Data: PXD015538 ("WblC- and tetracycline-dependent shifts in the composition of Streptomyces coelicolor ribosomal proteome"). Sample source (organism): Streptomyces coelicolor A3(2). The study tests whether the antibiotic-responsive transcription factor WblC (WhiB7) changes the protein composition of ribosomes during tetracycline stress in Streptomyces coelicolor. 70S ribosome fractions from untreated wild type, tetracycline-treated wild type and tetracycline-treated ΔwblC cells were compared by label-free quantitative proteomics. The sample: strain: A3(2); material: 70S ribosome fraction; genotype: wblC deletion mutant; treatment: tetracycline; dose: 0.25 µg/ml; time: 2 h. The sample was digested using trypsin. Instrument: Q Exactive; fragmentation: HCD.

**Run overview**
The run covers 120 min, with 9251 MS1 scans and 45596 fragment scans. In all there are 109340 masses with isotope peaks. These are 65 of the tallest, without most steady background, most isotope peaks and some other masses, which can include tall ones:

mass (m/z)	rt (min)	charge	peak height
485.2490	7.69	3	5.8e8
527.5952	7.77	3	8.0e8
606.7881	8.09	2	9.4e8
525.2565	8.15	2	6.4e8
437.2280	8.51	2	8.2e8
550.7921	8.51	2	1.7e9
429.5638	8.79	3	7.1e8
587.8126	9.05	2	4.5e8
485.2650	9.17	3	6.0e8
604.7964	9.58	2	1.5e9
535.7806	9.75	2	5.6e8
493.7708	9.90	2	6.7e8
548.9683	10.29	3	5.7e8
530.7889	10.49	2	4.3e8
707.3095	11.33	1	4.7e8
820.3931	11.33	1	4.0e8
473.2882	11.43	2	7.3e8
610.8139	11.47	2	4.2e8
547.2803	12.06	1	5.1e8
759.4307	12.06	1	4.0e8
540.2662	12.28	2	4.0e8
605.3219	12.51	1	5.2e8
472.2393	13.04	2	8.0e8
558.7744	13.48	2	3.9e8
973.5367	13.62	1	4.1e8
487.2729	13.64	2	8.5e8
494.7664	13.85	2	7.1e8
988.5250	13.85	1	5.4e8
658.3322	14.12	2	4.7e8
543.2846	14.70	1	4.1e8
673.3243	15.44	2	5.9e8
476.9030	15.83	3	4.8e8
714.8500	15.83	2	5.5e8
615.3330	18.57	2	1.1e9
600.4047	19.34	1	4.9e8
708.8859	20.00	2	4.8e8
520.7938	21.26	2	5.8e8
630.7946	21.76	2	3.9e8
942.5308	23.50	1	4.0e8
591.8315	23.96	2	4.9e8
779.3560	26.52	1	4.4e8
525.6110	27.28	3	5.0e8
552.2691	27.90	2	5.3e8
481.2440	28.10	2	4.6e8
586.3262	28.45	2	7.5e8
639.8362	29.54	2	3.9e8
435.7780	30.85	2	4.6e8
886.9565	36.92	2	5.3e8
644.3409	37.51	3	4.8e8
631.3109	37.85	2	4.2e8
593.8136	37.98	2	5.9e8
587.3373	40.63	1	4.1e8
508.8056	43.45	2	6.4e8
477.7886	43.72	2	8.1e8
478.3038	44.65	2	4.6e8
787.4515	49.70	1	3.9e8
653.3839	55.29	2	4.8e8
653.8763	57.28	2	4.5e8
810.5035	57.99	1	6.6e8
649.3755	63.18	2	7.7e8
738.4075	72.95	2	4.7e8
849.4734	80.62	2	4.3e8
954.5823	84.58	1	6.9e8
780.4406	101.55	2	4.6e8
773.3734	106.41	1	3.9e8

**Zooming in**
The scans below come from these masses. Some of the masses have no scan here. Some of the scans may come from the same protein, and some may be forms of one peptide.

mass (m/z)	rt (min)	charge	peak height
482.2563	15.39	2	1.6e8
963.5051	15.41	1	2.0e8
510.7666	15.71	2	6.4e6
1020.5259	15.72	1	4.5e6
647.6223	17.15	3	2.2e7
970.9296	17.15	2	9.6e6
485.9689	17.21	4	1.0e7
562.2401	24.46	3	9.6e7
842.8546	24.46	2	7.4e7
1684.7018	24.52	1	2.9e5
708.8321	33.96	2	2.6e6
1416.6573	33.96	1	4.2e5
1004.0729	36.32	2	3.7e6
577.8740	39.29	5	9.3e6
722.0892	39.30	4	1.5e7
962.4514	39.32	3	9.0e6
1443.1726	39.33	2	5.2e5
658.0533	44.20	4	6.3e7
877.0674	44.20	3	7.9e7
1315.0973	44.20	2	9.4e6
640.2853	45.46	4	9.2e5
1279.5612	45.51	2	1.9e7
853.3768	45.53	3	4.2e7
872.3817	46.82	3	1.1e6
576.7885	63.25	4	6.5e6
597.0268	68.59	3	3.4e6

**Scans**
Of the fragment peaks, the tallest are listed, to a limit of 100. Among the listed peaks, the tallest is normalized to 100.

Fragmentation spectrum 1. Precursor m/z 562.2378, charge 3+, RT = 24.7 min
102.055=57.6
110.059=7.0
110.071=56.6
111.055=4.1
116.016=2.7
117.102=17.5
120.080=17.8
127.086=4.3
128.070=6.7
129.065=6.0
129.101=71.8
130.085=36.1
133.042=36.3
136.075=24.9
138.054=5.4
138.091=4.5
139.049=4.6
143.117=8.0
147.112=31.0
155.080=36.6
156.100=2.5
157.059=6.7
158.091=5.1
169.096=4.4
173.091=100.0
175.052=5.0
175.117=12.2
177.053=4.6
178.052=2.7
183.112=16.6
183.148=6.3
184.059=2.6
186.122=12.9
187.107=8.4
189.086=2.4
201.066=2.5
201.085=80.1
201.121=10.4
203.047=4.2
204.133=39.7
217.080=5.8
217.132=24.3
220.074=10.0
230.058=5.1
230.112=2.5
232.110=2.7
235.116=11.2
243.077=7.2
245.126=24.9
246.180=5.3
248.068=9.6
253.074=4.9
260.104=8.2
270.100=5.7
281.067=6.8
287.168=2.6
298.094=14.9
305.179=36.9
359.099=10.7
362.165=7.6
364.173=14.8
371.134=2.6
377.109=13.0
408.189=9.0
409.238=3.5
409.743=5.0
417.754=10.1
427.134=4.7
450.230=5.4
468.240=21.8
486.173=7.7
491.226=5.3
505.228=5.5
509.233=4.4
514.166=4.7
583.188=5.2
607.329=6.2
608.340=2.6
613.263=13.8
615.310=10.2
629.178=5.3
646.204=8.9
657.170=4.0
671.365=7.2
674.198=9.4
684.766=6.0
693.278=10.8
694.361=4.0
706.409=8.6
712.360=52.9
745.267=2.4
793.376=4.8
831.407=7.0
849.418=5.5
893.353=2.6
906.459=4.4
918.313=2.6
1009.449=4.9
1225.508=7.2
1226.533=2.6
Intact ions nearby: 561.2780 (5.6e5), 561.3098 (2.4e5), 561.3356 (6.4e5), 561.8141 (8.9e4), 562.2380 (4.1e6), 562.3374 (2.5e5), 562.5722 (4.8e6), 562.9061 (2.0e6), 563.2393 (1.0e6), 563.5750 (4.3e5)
Fragment assignments: y1 (147.11), y2 (204.13), y3 (305.18), y4 (468.24), y5 (615.31), y6 (712.36), y7 (849.42), y8 (1009.45), y8²⁺ (505.23), y10²⁺ (613.26), y11²⁺ (693.28), b2 (201.09), y1-H2O (129.10), y1-NH3 (130.09), y2-H2O (186.12), y2-NH3 (187.11), y3-H2O (287.17), y4-H2O (450.23), y7-H2O (831.41), y11-NH3²⁺ (684.77), a2 (173.09), SE-CO internal (189.09), SE internal (217.08), PF-CO internal (217.13), C[Carbamidomethyl]S-CO internal (220.07), C[Carbamidomethyl]S-H2O internal (230.06), VC[Carbamidomethyl]-CO internal (232.11), HP internal (235.12), PF internal (245.13), C[Carbamidomethyl]S internal (248.07), VC[Carbamidomethyl] internal (260.10), C[Carbamidomethyl]H-CO internal (270.10), C[Carbamidomethyl]H internal (298.09), C[Carbamidomethyl]SE-H2O internal (359.10), C[Carbamidomethyl]SE internal (377.11), PFY internal (408.19), EC[Carbamidomethyl]H internal (427.13), PFYT internal (509.23), SEC[Carbamidomethyl]H internal (514.17), immonium E (102.06), immonium H (110.07), immonium F (120.08), immonium C(cam) (133.04), immonium Y (136.08)
Proposed peptide: AEVC[Carbamidomethyl]SEC[Carbamidomethyl]HPFYTGK
Estimated probability: 99%
Protein: Large ribosomal subunit protein bL31 (rpmE, Q9K4E5)

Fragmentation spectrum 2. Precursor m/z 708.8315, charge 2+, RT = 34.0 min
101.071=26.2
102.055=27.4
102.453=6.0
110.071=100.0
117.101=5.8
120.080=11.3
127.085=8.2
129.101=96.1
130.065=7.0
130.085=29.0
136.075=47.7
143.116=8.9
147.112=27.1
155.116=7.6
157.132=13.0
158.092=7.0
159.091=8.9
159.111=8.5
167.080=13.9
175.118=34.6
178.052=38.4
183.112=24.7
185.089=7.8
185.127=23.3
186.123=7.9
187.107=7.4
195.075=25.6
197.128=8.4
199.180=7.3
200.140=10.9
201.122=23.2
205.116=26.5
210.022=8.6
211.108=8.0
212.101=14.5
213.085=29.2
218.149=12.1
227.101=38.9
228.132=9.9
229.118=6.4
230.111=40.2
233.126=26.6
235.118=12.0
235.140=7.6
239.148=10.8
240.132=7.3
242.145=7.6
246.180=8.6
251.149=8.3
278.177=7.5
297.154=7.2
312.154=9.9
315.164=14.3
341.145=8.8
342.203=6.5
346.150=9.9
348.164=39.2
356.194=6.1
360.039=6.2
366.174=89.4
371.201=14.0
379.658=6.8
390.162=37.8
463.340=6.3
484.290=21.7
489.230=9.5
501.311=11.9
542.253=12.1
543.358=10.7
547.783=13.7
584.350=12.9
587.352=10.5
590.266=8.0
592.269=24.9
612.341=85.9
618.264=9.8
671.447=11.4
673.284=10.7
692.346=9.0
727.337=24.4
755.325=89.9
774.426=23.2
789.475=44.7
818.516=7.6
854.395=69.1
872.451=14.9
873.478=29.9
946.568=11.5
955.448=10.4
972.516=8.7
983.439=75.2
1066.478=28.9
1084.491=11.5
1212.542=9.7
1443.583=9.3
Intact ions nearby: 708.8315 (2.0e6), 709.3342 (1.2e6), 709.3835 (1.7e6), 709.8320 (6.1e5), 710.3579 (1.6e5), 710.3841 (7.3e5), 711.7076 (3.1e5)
Fragment assignments: y2 (205.12), b2 (229.12), b3 (366.17), b5 (592.27), b6 (755.33), b7 (854.40), b8 (983.44), b9 (1084.49), b10 (1212.54), y2-H2O (187.11), y3-H2O (315.16), b2-H2O (211.11), b3-H2O (348.16), b9-H2O (1066.48), a2 (201.12), a6 (727.34), a8 (955.45), PEY internal (390.16), PEYV internal (489.23), immonium Q (101.07), immonium E (102.06), immonium H (110.07), immonium Y (136.08)
Proposed peptide: DIHPEYVETQVS
Estimated probability: 99%
Protein: Large ribosomal subunit protein bL31 (rpmE, Q9K4E5)

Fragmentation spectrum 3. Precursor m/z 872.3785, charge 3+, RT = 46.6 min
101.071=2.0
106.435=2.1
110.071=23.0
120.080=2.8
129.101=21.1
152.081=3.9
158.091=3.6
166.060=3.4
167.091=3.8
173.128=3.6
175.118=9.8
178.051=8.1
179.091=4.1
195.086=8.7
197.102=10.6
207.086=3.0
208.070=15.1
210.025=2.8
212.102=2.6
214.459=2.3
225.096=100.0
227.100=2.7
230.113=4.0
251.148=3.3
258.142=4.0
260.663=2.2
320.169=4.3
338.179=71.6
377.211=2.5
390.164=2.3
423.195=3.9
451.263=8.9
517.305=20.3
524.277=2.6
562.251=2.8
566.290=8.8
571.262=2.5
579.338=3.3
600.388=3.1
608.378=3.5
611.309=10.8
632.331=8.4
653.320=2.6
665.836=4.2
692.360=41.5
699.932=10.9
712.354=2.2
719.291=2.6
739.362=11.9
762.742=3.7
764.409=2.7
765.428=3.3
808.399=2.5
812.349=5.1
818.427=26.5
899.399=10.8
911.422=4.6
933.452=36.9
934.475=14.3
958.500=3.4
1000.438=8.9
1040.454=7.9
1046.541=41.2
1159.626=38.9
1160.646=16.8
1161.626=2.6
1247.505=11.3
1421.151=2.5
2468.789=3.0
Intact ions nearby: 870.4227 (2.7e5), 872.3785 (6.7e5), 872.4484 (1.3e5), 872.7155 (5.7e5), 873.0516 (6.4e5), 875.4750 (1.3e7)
Fragment assignments: y1 (175.12), y3 (377.21), y4 (524.28), y5 (611.31), y7 (739.36), y8 (899.40), y9 (1000.44), y11 (1247.51), b3 (423.20), b3²⁺ (212.10), b6 (812.35), b7 (911.42), b8 (1040.45), b9²⁺ (571.26), y1-NH3 (158.09), b9-H2O²⁺ (562.25), immonium Q (101.07), immonium H (110.07), immonium F (120.08)
Proposed peptide: DIH[Carbamidomethyl]PEYVETQVSC[Carbamidomethyl]TC[Carbamidomethyl]GASFTTR
Estimated probability: 45%
Lower-ranked matches: [Carbamidomethyl]-DIHPEYVETQVSC[Carbamidomethyl]TC[Carbamidomethyl]GASFTTR (confidence 25%); D[Carbamidomethyl]IHPEYVETQVSC[Carbamidomethyl]TC[Carbamidomethyl]GASFTTR (confidence 5%)
Protein: Large ribosomal subunit protein bL31 (rpmE, Q9K4E5), if the peptide is right

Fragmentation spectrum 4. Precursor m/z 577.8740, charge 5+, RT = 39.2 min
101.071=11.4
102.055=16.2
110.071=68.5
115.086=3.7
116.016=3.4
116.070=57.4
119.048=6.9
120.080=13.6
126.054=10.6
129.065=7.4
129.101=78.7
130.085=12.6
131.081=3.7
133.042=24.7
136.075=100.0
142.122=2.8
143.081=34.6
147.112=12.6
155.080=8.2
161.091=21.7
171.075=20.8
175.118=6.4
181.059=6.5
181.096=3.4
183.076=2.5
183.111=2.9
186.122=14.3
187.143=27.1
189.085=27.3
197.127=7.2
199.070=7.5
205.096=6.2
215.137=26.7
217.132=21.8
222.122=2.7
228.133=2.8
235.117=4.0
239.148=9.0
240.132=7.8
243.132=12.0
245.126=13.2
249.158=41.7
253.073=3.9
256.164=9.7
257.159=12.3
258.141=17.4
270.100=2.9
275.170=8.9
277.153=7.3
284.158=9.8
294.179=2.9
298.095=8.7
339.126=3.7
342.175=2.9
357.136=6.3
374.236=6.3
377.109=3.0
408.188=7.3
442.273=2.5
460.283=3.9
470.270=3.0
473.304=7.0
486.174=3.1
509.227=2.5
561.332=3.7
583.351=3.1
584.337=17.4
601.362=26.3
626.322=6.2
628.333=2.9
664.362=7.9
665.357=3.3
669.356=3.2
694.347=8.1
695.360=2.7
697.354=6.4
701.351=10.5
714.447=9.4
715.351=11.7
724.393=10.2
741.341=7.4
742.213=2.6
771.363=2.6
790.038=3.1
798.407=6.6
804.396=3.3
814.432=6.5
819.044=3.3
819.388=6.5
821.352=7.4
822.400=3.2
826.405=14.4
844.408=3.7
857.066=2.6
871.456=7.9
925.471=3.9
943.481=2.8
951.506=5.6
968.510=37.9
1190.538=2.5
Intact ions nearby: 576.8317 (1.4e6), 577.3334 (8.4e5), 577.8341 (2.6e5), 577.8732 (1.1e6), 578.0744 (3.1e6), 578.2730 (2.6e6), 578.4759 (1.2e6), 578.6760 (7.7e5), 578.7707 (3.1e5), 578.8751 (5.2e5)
Fragment assignments: y1 (147.11), y2 (275.17), y4 (460.28), y5 (561.33), y6 (724.39), y7 (871.46), y8 (968.51), y12²⁺ (741.34), y13²⁺ (821.35), y20³⁺ (790.04), y21³⁺ (819.04), b2 (189.09), y1-H2O (129.10), y1-NH3 (130.09), y2-H2O (257.16), y2-NH3 (258.14), y4-H2O (442.27), b2-H2O (171.08), b3-H2O (284.16), a2 (161.09), C[Carbamidomethyl]SE internal (377.11), PFY internal (408.19), IRAE internal (470.27), PFYTGK internal (694.35), immonium Q (101.07), immonium E (102.06), immonium H (110.07), immonium F (120.08), immonium C(cam) (133.04), immonium Y (136.08)
Proposed peptide: STIESGTIRAEVC[Carbamidomethyl]SEC[Carbamidomethyl]HPFYTGKQK
Estimated probability: 99%
Protein: Large ribosomal subunit protein bL31 (rpmE, Q9K4E5)

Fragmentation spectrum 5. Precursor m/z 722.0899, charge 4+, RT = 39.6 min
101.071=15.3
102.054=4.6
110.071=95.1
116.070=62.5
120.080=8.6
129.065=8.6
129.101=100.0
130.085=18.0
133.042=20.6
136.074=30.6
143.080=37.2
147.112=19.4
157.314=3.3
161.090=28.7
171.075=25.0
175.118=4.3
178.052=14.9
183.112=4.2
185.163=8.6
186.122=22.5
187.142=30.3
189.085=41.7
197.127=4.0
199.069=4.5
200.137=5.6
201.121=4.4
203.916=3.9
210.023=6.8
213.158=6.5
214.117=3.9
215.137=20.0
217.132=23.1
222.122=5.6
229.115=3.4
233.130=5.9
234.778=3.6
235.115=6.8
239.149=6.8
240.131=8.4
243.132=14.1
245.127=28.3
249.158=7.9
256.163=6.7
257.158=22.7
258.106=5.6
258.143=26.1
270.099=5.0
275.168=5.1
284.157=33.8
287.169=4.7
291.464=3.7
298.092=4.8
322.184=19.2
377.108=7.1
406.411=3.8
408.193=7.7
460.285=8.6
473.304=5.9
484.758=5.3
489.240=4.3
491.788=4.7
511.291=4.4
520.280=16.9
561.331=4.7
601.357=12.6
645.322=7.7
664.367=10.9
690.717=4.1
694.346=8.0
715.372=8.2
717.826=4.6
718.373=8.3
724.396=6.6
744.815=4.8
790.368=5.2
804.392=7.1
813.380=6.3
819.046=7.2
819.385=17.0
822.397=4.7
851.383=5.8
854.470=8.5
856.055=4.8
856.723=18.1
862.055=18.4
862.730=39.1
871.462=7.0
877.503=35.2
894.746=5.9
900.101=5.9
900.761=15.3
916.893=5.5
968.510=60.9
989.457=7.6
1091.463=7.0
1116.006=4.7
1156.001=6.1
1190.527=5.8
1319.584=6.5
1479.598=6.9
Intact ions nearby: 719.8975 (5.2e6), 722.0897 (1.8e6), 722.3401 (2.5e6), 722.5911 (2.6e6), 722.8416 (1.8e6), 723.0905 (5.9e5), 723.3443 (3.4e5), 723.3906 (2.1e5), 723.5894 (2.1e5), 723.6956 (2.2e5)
The same neutral mass as scan 4, in a different charge state and at about the same time. Shared peaks include that scan's y1, y2, y4, y5, y6, y7, y8 and y21³⁺.
Fragment assignments: y1 (147.11), y2 (275.17), y4 (460.29), y5 (561.33), y6 (724.40), y7 (871.46), y8 (968.51), y8²⁺ (484.76), y21³⁺ (819.05), y22³⁺ (862.06), b2 (189.09), y1-H2O (129.10), y1-NH3 (130.09), y2-H2O (257.16), y2-NH3 (258.14), b2-H2O (171.08), b3-H2O (284.16), a2 (161.09), p-NH3⁴⁺ (717.83), TGK internal (287.17), C[Carbamidomethyl]SE internal (377.11), PFYTGK internal (694.35), immonium Q (101.07), immonium E (102.05), immonium H (110.07), immonium F (120.08), immonium C(cam) (133.04), immonium Y (136.07), y21³⁺ M+1 (819.39)
Proposed peptide: STIESGTIRAEVC[Carbamidomethyl]SEC[Carbamidomethyl]HPFYTGKQK
Estimated probability: 90%
Protein: Large ribosomal subunit protein bL31 (rpmE, Q9K4E5)

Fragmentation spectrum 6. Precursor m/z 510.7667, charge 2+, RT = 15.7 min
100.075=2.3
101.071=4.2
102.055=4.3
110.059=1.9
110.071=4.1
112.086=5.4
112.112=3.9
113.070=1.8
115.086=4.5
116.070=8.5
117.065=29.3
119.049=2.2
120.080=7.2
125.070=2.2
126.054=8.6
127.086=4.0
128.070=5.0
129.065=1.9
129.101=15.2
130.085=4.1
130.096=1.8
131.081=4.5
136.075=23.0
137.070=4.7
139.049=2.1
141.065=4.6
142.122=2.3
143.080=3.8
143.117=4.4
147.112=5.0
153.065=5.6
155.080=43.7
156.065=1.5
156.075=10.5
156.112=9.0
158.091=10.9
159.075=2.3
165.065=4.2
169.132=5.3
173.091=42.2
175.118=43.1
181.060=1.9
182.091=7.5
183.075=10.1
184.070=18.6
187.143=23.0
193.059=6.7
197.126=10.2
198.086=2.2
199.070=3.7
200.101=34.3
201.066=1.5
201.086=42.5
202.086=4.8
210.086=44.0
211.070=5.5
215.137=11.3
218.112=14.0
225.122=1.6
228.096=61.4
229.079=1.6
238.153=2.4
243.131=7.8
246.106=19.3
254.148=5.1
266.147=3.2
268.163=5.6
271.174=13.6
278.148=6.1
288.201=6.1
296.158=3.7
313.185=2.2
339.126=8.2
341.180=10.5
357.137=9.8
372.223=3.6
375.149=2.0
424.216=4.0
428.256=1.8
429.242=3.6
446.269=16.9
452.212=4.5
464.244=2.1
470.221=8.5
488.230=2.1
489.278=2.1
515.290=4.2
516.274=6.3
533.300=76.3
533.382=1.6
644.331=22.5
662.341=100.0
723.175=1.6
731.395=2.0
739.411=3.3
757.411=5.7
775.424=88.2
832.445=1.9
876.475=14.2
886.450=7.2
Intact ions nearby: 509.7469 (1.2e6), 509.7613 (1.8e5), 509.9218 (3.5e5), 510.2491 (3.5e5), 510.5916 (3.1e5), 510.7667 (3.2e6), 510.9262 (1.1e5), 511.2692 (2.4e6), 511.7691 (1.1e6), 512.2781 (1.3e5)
Fragment assignments: y1 (175.12), y2 (288.20), y4 (446.27), y5 (533.30), y6 (662.34), y7 (775.42), y8 (876.48), b2 (246.11), b4 (488.23), y1-NH3 (158.09), y2-NH3 (271.17), y3-NH3 (372.22), y4-H2O (428.26), y4-NH3 (429.24), y5-H2O (515.29), y5-NH3 (516.27), y6-H2O (644.33), y7-H2O (757.41), b2-H2O (228.10), b3-H2O (341.18), b4-H2O (470.22), a1 (117.07), a2 (218.11), GT-CO internal (131.08), GT-H2O internal (141.07), GT internal (159.08), TI-CO internal (187.14), TI-H2O internal (197.13), TI internal (215.14), IE-H2O internal (225.12), IE internal (243.13), ESGT internal (375.15), immonium E (102.06), immonium R-NH3 (112.09)
Proposed peptide: [Carbamidomethyl]-STIESGTIR
Estimated probability: 85%
Protein: Large ribosomal subunit protein bL31 (rpmE, Q9K4E5)

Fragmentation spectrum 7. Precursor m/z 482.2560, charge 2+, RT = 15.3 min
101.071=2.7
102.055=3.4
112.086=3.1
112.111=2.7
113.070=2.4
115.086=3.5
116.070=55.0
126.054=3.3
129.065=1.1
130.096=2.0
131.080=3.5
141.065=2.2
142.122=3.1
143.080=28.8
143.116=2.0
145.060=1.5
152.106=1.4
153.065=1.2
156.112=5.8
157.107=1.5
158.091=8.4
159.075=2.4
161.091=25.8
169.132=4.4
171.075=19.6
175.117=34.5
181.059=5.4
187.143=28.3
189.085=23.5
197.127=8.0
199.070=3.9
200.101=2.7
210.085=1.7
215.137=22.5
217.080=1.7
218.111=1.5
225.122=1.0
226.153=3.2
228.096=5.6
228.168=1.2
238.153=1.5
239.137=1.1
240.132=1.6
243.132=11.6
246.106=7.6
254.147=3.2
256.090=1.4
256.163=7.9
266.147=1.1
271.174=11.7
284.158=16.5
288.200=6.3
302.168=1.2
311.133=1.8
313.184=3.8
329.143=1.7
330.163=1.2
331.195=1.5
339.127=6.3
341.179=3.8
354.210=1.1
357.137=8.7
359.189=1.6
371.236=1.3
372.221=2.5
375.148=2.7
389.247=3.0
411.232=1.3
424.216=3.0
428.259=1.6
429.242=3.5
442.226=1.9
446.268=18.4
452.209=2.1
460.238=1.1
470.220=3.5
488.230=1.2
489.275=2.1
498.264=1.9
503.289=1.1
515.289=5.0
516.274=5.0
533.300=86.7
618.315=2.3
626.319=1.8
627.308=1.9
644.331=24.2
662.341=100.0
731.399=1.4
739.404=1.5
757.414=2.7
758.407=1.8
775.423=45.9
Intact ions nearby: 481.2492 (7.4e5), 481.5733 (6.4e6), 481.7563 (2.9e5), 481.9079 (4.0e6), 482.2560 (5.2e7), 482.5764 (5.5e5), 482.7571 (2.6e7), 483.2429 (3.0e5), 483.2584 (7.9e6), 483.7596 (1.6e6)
Compared with scan 6, the neutral mass is about 57.02 Da lighter. Shared peaks include scan 6's y1, y2, y4, y5, y6 and y7. Shifted by that mass: that scan's b2 to 189.09.
Fragment assignments: y1 (175.12), y2 (288.20), y3 (389.25), y4 (446.27), y5 (533.30), y6 (662.34), y7 (775.42), b2 (189.09), b3 (302.17), y1-H2O (157.11), y1-NH3 (158.09), y2-NH3 (271.17), y3-H2O (371.24), y3-NH3 (372.22), y4-H2O (428.26), y4-NH3 (429.24), y5-H2O (515.29), y5-NH3 (516.27), y6-H2O (644.33), y7-H2O (757.41), b2-H2O (171.08), b3-H2O (284.16), a2 (161.09), GT-CO internal (131.08), GT-H2O internal (141.07), SG internal (145.06), GT internal (159.08), TI-CO internal (187.14), TI-H2O internal (197.13), ES-H2O internal (199.07), TI internal (215.14), ES internal (217.08), IE-H2O internal (225.12), SGT-H2O internal (228.10), IE internal (243.13), SGT internal (246.11), IES internal (330.16), SGTI internal (359.19), ESGT internal (375.15), immonium E (102.06), immonium R-NH3 (112.09)
Proposed peptide: STIESGTIR
Estimated probability: 99%
Protein: Large ribosomal subunit protein bL31 (rpmE, Q9K4E5)

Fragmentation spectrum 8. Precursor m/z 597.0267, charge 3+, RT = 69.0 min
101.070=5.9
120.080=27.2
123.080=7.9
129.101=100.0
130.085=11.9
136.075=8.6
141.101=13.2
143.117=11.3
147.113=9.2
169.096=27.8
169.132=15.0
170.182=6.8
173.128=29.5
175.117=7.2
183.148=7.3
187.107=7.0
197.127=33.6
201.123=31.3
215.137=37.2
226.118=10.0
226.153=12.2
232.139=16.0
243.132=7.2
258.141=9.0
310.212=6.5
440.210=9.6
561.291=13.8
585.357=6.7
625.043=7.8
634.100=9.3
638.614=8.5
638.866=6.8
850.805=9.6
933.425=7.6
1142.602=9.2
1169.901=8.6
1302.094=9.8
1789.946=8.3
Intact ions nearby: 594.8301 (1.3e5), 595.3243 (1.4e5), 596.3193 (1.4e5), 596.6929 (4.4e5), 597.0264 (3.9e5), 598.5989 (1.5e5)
Fragment assignments: no assignments
Proposed peptide: not identified

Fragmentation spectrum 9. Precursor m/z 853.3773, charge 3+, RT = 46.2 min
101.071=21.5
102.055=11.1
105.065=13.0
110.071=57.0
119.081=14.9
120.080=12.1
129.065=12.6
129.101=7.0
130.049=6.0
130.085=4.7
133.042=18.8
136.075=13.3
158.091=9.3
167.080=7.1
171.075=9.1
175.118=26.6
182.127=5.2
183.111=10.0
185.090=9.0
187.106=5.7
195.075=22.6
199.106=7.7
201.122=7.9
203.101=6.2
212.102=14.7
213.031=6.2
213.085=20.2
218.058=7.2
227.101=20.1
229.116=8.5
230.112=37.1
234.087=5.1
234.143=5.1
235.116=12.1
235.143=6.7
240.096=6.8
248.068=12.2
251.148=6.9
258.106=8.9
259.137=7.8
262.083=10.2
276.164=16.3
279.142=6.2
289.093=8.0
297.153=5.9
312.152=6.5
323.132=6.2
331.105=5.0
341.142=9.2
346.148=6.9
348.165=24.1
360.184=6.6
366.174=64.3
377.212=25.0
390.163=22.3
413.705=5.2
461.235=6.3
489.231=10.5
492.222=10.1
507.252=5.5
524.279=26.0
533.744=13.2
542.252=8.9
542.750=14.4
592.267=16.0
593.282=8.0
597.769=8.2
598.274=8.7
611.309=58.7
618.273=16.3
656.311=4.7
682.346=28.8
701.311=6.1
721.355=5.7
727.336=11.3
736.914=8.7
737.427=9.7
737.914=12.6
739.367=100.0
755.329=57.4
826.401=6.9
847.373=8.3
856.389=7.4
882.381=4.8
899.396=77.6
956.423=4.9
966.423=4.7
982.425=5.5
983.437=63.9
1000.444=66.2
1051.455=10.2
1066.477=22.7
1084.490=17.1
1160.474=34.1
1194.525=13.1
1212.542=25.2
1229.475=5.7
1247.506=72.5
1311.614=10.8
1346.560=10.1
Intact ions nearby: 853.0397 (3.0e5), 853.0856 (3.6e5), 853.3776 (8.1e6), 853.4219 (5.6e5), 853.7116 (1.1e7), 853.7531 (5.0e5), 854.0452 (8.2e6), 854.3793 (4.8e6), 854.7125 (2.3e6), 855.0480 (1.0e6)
Against scan 2, this peptide measures about 1141.46 Da heavier. Recurring here: scan 2's b2, b3, b5, b6, b8, b9 and b10. Moved by the same mass: scan 2's y2 to 1346.56 (y12 here).
Fragment assignments: y1 (175.12), y2 (276.16), y3 (377.21), y4 (524.28), y5 (611.31), y6 (682.35), y7 (739.37), y8 (899.40), y9 (1000.44), y10 (1160.47), y11 (1247.51), y12 (1346.56), b2 (229.12), b3 (366.17), b5 (592.27), b6 (755.33), b8 (983.44), b8²⁺ (492.22), b9 (1084.49), b9²⁺ (542.75), b10 (1212.54), b11 (1311.61), b11²⁺ (656.31), y1-NH3 (158.09), y2-NH3 (259.14), y3-NH3 (360.18), y4-NH3 (507.25), y5-H2O²⁺ (297.15), y7-H2O (721.36), y9-H2O (982.43), b3-H2O (348.17), b9-H2O (1066.48), b9-H2O²⁺ (533.74), b10-H2O (1194.53), b10-H2O²⁺ (597.77), a2 (201.12), a6 (727.34), p-H2O³⁺ (847.37), GA internal (129.07), TT-H2O internal (185.09), VS internal (187.11), PE-CO internal (199.11), TT internal (203.10), TQ-H2O internal (212.10), C[Carbamidomethyl]G internal (218.06), PE internal (227.10), TQ internal (230.11), C[Carbamidomethyl]T-CO internal (234.09), HP internal (235.12), SC[Carbamidomethyl] internal (248.07), IH internal (251.15), C[Carbamidomethyl]T internal (262.08), C[Carbamidomethyl]GA internal (289.09), PEY internal (390.16), PEYV internal (489.23), PEYVE internal (618.27), immonium Q (101.07), immonium E (102.06), immonium H (110.07), immonium F (120.08), immonium C(cam) (133.04), immonium Y (136.08), b10-H2O²⁺ M+1 (598.27)
Proposed peptide: DIHPEYVETQVSC[Carbamidomethyl]TC[Carbamidomethyl]GASFTTR
Estimated probability: 99%
Protein: Large ribosomal subunit protein bL31 (rpmE, Q9K4E5)

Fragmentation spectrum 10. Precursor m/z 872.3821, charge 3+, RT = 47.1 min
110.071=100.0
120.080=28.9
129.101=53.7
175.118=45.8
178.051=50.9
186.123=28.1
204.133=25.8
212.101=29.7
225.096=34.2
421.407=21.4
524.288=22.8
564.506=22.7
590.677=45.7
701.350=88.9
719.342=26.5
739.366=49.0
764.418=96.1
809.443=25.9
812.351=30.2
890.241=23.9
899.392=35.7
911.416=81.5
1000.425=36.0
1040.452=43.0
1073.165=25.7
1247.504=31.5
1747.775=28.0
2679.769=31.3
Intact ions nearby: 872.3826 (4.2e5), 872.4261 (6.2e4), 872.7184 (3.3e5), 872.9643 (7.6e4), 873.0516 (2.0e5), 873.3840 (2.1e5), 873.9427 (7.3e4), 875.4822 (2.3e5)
Fragment assignments: y1 (175.12), y7 (739.37), y8 (899.39), y9 (1000.43), y11 (1247.50), b3²⁺ (212.10), b6 (812.35), b7 (911.42), b8 (1040.45), immonium H (110.07), immonium F (120.08)
Proposed peptide: DIH[Carbamidomethyl]PEYVETQVSC[Carbamidomethyl]TC[Carbamidomethyl]GASFTTR
Estimated probability: 20%
Lower-ranked matches: [Carbamidomethyl]-DIHPEYVETQVSC[Carbamidomethyl]TC[Carbamidomethyl]GASFTTR (confidence 15%)
Protein: Large ribosomal subunit protein bL31 (rpmE, Q9K4E5), if the peptide is right

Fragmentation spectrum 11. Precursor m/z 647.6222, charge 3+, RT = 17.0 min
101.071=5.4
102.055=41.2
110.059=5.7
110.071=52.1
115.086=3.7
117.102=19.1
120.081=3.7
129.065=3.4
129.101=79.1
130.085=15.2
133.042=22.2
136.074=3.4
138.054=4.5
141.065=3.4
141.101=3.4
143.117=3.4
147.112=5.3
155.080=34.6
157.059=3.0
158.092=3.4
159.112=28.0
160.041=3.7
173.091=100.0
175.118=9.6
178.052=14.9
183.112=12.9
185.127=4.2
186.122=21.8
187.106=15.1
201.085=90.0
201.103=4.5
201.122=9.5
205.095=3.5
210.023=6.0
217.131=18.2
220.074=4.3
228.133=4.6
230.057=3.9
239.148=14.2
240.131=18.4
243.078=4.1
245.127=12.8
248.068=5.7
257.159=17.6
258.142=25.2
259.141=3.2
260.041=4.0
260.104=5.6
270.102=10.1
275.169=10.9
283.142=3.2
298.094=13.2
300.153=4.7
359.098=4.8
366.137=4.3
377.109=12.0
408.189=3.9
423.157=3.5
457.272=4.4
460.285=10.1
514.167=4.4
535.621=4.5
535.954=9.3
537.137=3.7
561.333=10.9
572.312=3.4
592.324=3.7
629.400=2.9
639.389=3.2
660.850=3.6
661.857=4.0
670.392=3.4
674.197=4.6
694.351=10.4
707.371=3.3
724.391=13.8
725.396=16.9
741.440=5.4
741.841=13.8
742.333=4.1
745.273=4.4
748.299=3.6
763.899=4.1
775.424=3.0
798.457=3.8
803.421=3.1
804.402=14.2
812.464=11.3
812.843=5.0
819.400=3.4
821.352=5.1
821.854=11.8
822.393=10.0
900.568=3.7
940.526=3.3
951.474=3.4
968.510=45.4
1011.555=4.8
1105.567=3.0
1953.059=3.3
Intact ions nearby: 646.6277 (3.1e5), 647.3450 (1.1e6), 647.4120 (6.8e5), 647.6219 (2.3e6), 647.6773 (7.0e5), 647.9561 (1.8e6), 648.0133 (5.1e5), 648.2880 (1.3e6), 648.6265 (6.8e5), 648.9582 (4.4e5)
Against scan 1, this peptide measures about 256.15 Da heavier. The peaks in common include scan 1's b2 and y1. Shifted by that mass: that scan's y2 to 460.29 (y4 here), y3 to 561.33 (y5 here), y4 to 724.39 (y6 here), y6 to 968.51 (y8 here), y7 to 1105.57 (y9 here).
Fragment assignments: y1 (147.11), y2 (275.17), y4 (460.29), y5 (561.33), y6 (724.39), y8 (968.51), y9 (1105.57), y13²⁺ (821.35), b2 (201.09), b3 (300.15), y1-H2O (129.10), y1-NH3 (130.09), y2-H2O (257.16), y2-NH3 (258.14), y6-NH3 (707.37), y8-NH3 (951.47), y13-NH3²⁺ (812.84), a2 (173.09), C[Carbamidomethyl]SE-H2O internal (359.10), C[Carbamidomethyl]SE internal (377.11), PFY internal (408.19), SEC[Carbamidomethyl]H internal (514.17), C[Carbamidomethyl]SEC[Carbamidomethyl] internal (537.14), PFYTGK internal (694.35), immonium Q (101.07), immonium E (102.06), immonium H (110.07), immonium F (120.08), immonium C(cam) (133.04), immonium Y (136.07)
Proposed peptide: AEVC[Carbamidomethyl]SEC[Carbamidomethyl]HPFYTGKQK
Estimated probability: 99%
Protein: Large ribosomal subunit protein bL31 (rpmE, Q9K4E5)

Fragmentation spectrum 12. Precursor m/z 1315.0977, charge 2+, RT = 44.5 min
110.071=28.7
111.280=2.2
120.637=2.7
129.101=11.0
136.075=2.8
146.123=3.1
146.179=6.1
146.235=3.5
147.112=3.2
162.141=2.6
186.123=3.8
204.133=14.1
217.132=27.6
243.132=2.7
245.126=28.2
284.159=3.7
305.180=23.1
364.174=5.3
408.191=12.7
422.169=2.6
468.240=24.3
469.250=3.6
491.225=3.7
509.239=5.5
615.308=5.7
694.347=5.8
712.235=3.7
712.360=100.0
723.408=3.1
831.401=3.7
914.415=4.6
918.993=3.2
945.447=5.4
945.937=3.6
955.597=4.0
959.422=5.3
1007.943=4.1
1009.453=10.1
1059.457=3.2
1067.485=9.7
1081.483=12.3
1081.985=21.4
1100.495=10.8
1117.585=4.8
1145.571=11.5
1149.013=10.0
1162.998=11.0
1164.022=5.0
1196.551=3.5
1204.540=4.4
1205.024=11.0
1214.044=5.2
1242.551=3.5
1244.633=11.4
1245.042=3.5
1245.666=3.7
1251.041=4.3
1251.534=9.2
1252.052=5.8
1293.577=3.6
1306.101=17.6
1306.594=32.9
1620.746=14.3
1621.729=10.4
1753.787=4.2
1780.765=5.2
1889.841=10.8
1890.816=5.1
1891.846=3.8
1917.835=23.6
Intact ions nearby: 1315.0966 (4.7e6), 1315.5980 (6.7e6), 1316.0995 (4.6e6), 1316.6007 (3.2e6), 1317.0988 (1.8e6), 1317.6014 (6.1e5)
Against scan 5, the neutral mass is about 256.15 Da lighter. Shared peaks include that scan's y1. Moved by the same mass: scan 5's y4 to 204.13 (y2 here), y5 to 305.18 (y3 here), y6 to 468.24 (y4 here), y7 to 615.31 (y5 here), y8 to 712.36 (y6 here).
Fragment assignments: y1 (147.11), y2 (204.13), y3 (305.18), y4 (468.24), y5 (615.31), y6 (712.36), y8 (1009.45), b11 (1145.57), b12 (1244.63), b15 (1620.75), b16 (1780.77), b17 (1917.84), b17²⁺ (959.42), b18²⁺ (1007.94), b19²⁺ (1081.48), b20²⁺ (1163.00), y1-H2O (129.10), y2-H2O (186.12), y6-H2O (694.35), y7-H2O (831.40), b3-H2O (284.16), b21-H2O²⁺ (1204.54), b21-NH3²⁺ (1205.02), a17 (1889.84), p-H2O²⁺ (1306.10), p-NH3²⁺ (1306.59), PF-CO internal (217.13), IE internal (243.13), PF internal (245.13), PFY internal (408.19), PFYT internal (509.24), immonium H (110.07), immonium Y (136.08), b19²⁺ M+1 (1081.99)
Proposed peptide: STIESGTIRAEVC[Carbamidomethyl]SEC[Carbamidomethyl]HPFYTGK
Estimated probability: 90%
Protein: Large ribosomal subunit protein bL31 (rpmE, Q9K4E5)

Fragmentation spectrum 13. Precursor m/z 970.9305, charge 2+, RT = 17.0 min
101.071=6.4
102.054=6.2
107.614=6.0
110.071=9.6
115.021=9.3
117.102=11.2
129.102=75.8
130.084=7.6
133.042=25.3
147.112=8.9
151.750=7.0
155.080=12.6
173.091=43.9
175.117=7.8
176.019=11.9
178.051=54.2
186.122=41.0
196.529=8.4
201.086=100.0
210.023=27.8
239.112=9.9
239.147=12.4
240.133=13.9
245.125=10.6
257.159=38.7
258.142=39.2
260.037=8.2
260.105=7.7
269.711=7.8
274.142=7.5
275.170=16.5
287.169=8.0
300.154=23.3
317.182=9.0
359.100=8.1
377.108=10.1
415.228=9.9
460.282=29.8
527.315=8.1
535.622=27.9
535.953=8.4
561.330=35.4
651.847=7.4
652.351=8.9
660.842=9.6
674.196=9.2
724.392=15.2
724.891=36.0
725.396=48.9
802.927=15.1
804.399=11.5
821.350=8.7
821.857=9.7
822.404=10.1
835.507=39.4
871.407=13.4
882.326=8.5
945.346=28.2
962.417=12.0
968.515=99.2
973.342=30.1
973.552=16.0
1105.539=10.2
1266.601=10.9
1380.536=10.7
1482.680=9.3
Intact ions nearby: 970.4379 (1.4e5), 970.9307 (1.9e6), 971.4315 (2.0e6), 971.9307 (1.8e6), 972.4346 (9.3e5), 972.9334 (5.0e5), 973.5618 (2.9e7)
The same neutral mass as scan 11, at another charge and at about the same time. Recurring here: scan 11's b3, y1, y2, y4, y5, y6, y8 and y13²⁺.
Fragment assignments: y1 (147.11), y2 (275.17), y4 (460.28), y5 (561.33), y6 (724.39), y8 (968.52), y13²⁺ (821.35), b2 (201.09), b3 (300.15), b8 (973.34), b11 (1380.54), y1-H2O (129.10), y1-NH3 (130.08), y2-H2O (257.16), y2-NH3 (258.14), a2 (173.09), a8 (945.35), p-NH3²⁺ (962.42), TGK internal (287.17), C[Carbamidomethyl]SE-H2O internal (359.10), C[Carbamidomethyl]SE internal (377.11), TGKQ internal (415.23), immonium Q (101.07), immonium E (102.05), immonium H (110.07), immonium C(cam) (133.04), y13²⁺ M+1 (821.86)
Proposed peptide: AEVC[Carbamidomethyl]SEC[Carbamidomethyl]HPFYTGKQK
Estimated probability: 99%
Protein: Large ribosomal subunit protein bL31 (rpmE, Q9K4E5)

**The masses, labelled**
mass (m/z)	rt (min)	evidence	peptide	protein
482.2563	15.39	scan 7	STIESGTIR	rpmE
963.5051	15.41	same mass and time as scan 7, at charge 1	STIESGTIR	rpmE
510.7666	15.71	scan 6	[Carbamidomethyl]-STIESGTIR	rpmE
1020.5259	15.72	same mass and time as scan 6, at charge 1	[Carbamidomethyl]-STIESGTIR	rpmE
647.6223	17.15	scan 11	AEVC[Carbamidomethyl]SEC[Carbamidomethyl]HPFYTGKQK	rpmE
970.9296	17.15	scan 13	AEVC[Carbamidomethyl]SEC[Carbamidomethyl]HPFYTGKQK	rpmE
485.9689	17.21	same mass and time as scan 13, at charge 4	AEVC[Carbamidomethyl]SEC[Carbamidomethyl]HPFYTGKQK	rpmE
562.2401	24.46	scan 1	AEVC[Carbamidomethyl]SEC[Carbamidomethyl]HPFYTGK	rpmE
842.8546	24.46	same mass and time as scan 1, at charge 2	AEVC[Carbamidomethyl]SEC[Carbamidomethyl]HPFYTGK	rpmE
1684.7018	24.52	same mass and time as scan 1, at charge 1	AEVC[Carbamidomethyl]SEC[Carbamidomethyl]HPFYTGK	rpmE
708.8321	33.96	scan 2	DIHPEYVETQVS	rpmE
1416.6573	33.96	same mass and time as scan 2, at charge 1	DIHPEYVETQVS	rpmE
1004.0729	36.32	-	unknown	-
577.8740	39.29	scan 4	STIESGTIRAEVC[Carbamidomethyl]SEC[Carbamidomethyl]HPFYTGKQK	rpmE
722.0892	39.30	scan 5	STIESGTIRAEVC[Carbamidomethyl]SEC[Carbamidomethyl]HPFYTGKQK	rpmE
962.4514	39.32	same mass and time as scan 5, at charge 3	STIESGTIRAEVC[Carbamidomethyl]SEC[Carbamidomethyl]HPFYTGKQK	rpmE
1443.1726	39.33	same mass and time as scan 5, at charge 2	STIESGTIRAEVC[Carbamidomethyl]SEC[Carbamidomethyl]HPFYTGKQK	rpmE
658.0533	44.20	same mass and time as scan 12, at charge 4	STIESGTIRAEVC[Carbamidomethyl]SEC[Carbamidomethyl]HPFYTGK	rpmE
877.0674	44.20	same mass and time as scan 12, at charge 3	STIESGTIRAEVC[Carbamidomethyl]SEC[Carbamidomethyl]HPFYTGK	rpmE
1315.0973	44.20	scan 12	STIESGTIRAEVC[Carbamidomethyl]SEC[Carbamidomethyl]HPFYTGK	rpmE
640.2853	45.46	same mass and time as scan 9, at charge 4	DIHPEYVETQVSC[Carbamidomethyl]TC[Carbamidomethyl]GASFTTR	rpmE
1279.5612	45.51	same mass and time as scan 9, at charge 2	DIHPEYVETQVSC[Carbamidomethyl]TC[Carbamidomethyl]GASFTTR	rpmE
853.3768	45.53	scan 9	DIHPEYVETQVSC[Carbamidomethyl]TC[Carbamidomethyl]GASFTTR	rpmE
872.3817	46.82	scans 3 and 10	DIH[Carbamidomethyl]PEYVETQVSC[Carbamidomethyl]TC[Carbamidomethyl]GASFTTR (only a guess)	rpmE, if the peptide is right
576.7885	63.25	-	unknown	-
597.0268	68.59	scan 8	unknown	-

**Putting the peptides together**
- Scans 1, 2, 4, 5, 6, 7, 9, 11, 12 and 13: 7 peptides of Large ribosomal subunit protein bL31 (rpmE, Q9K4E5). These scans cover residues 4-50 of its 74 residues. Scans 3 and 10 may belong here too.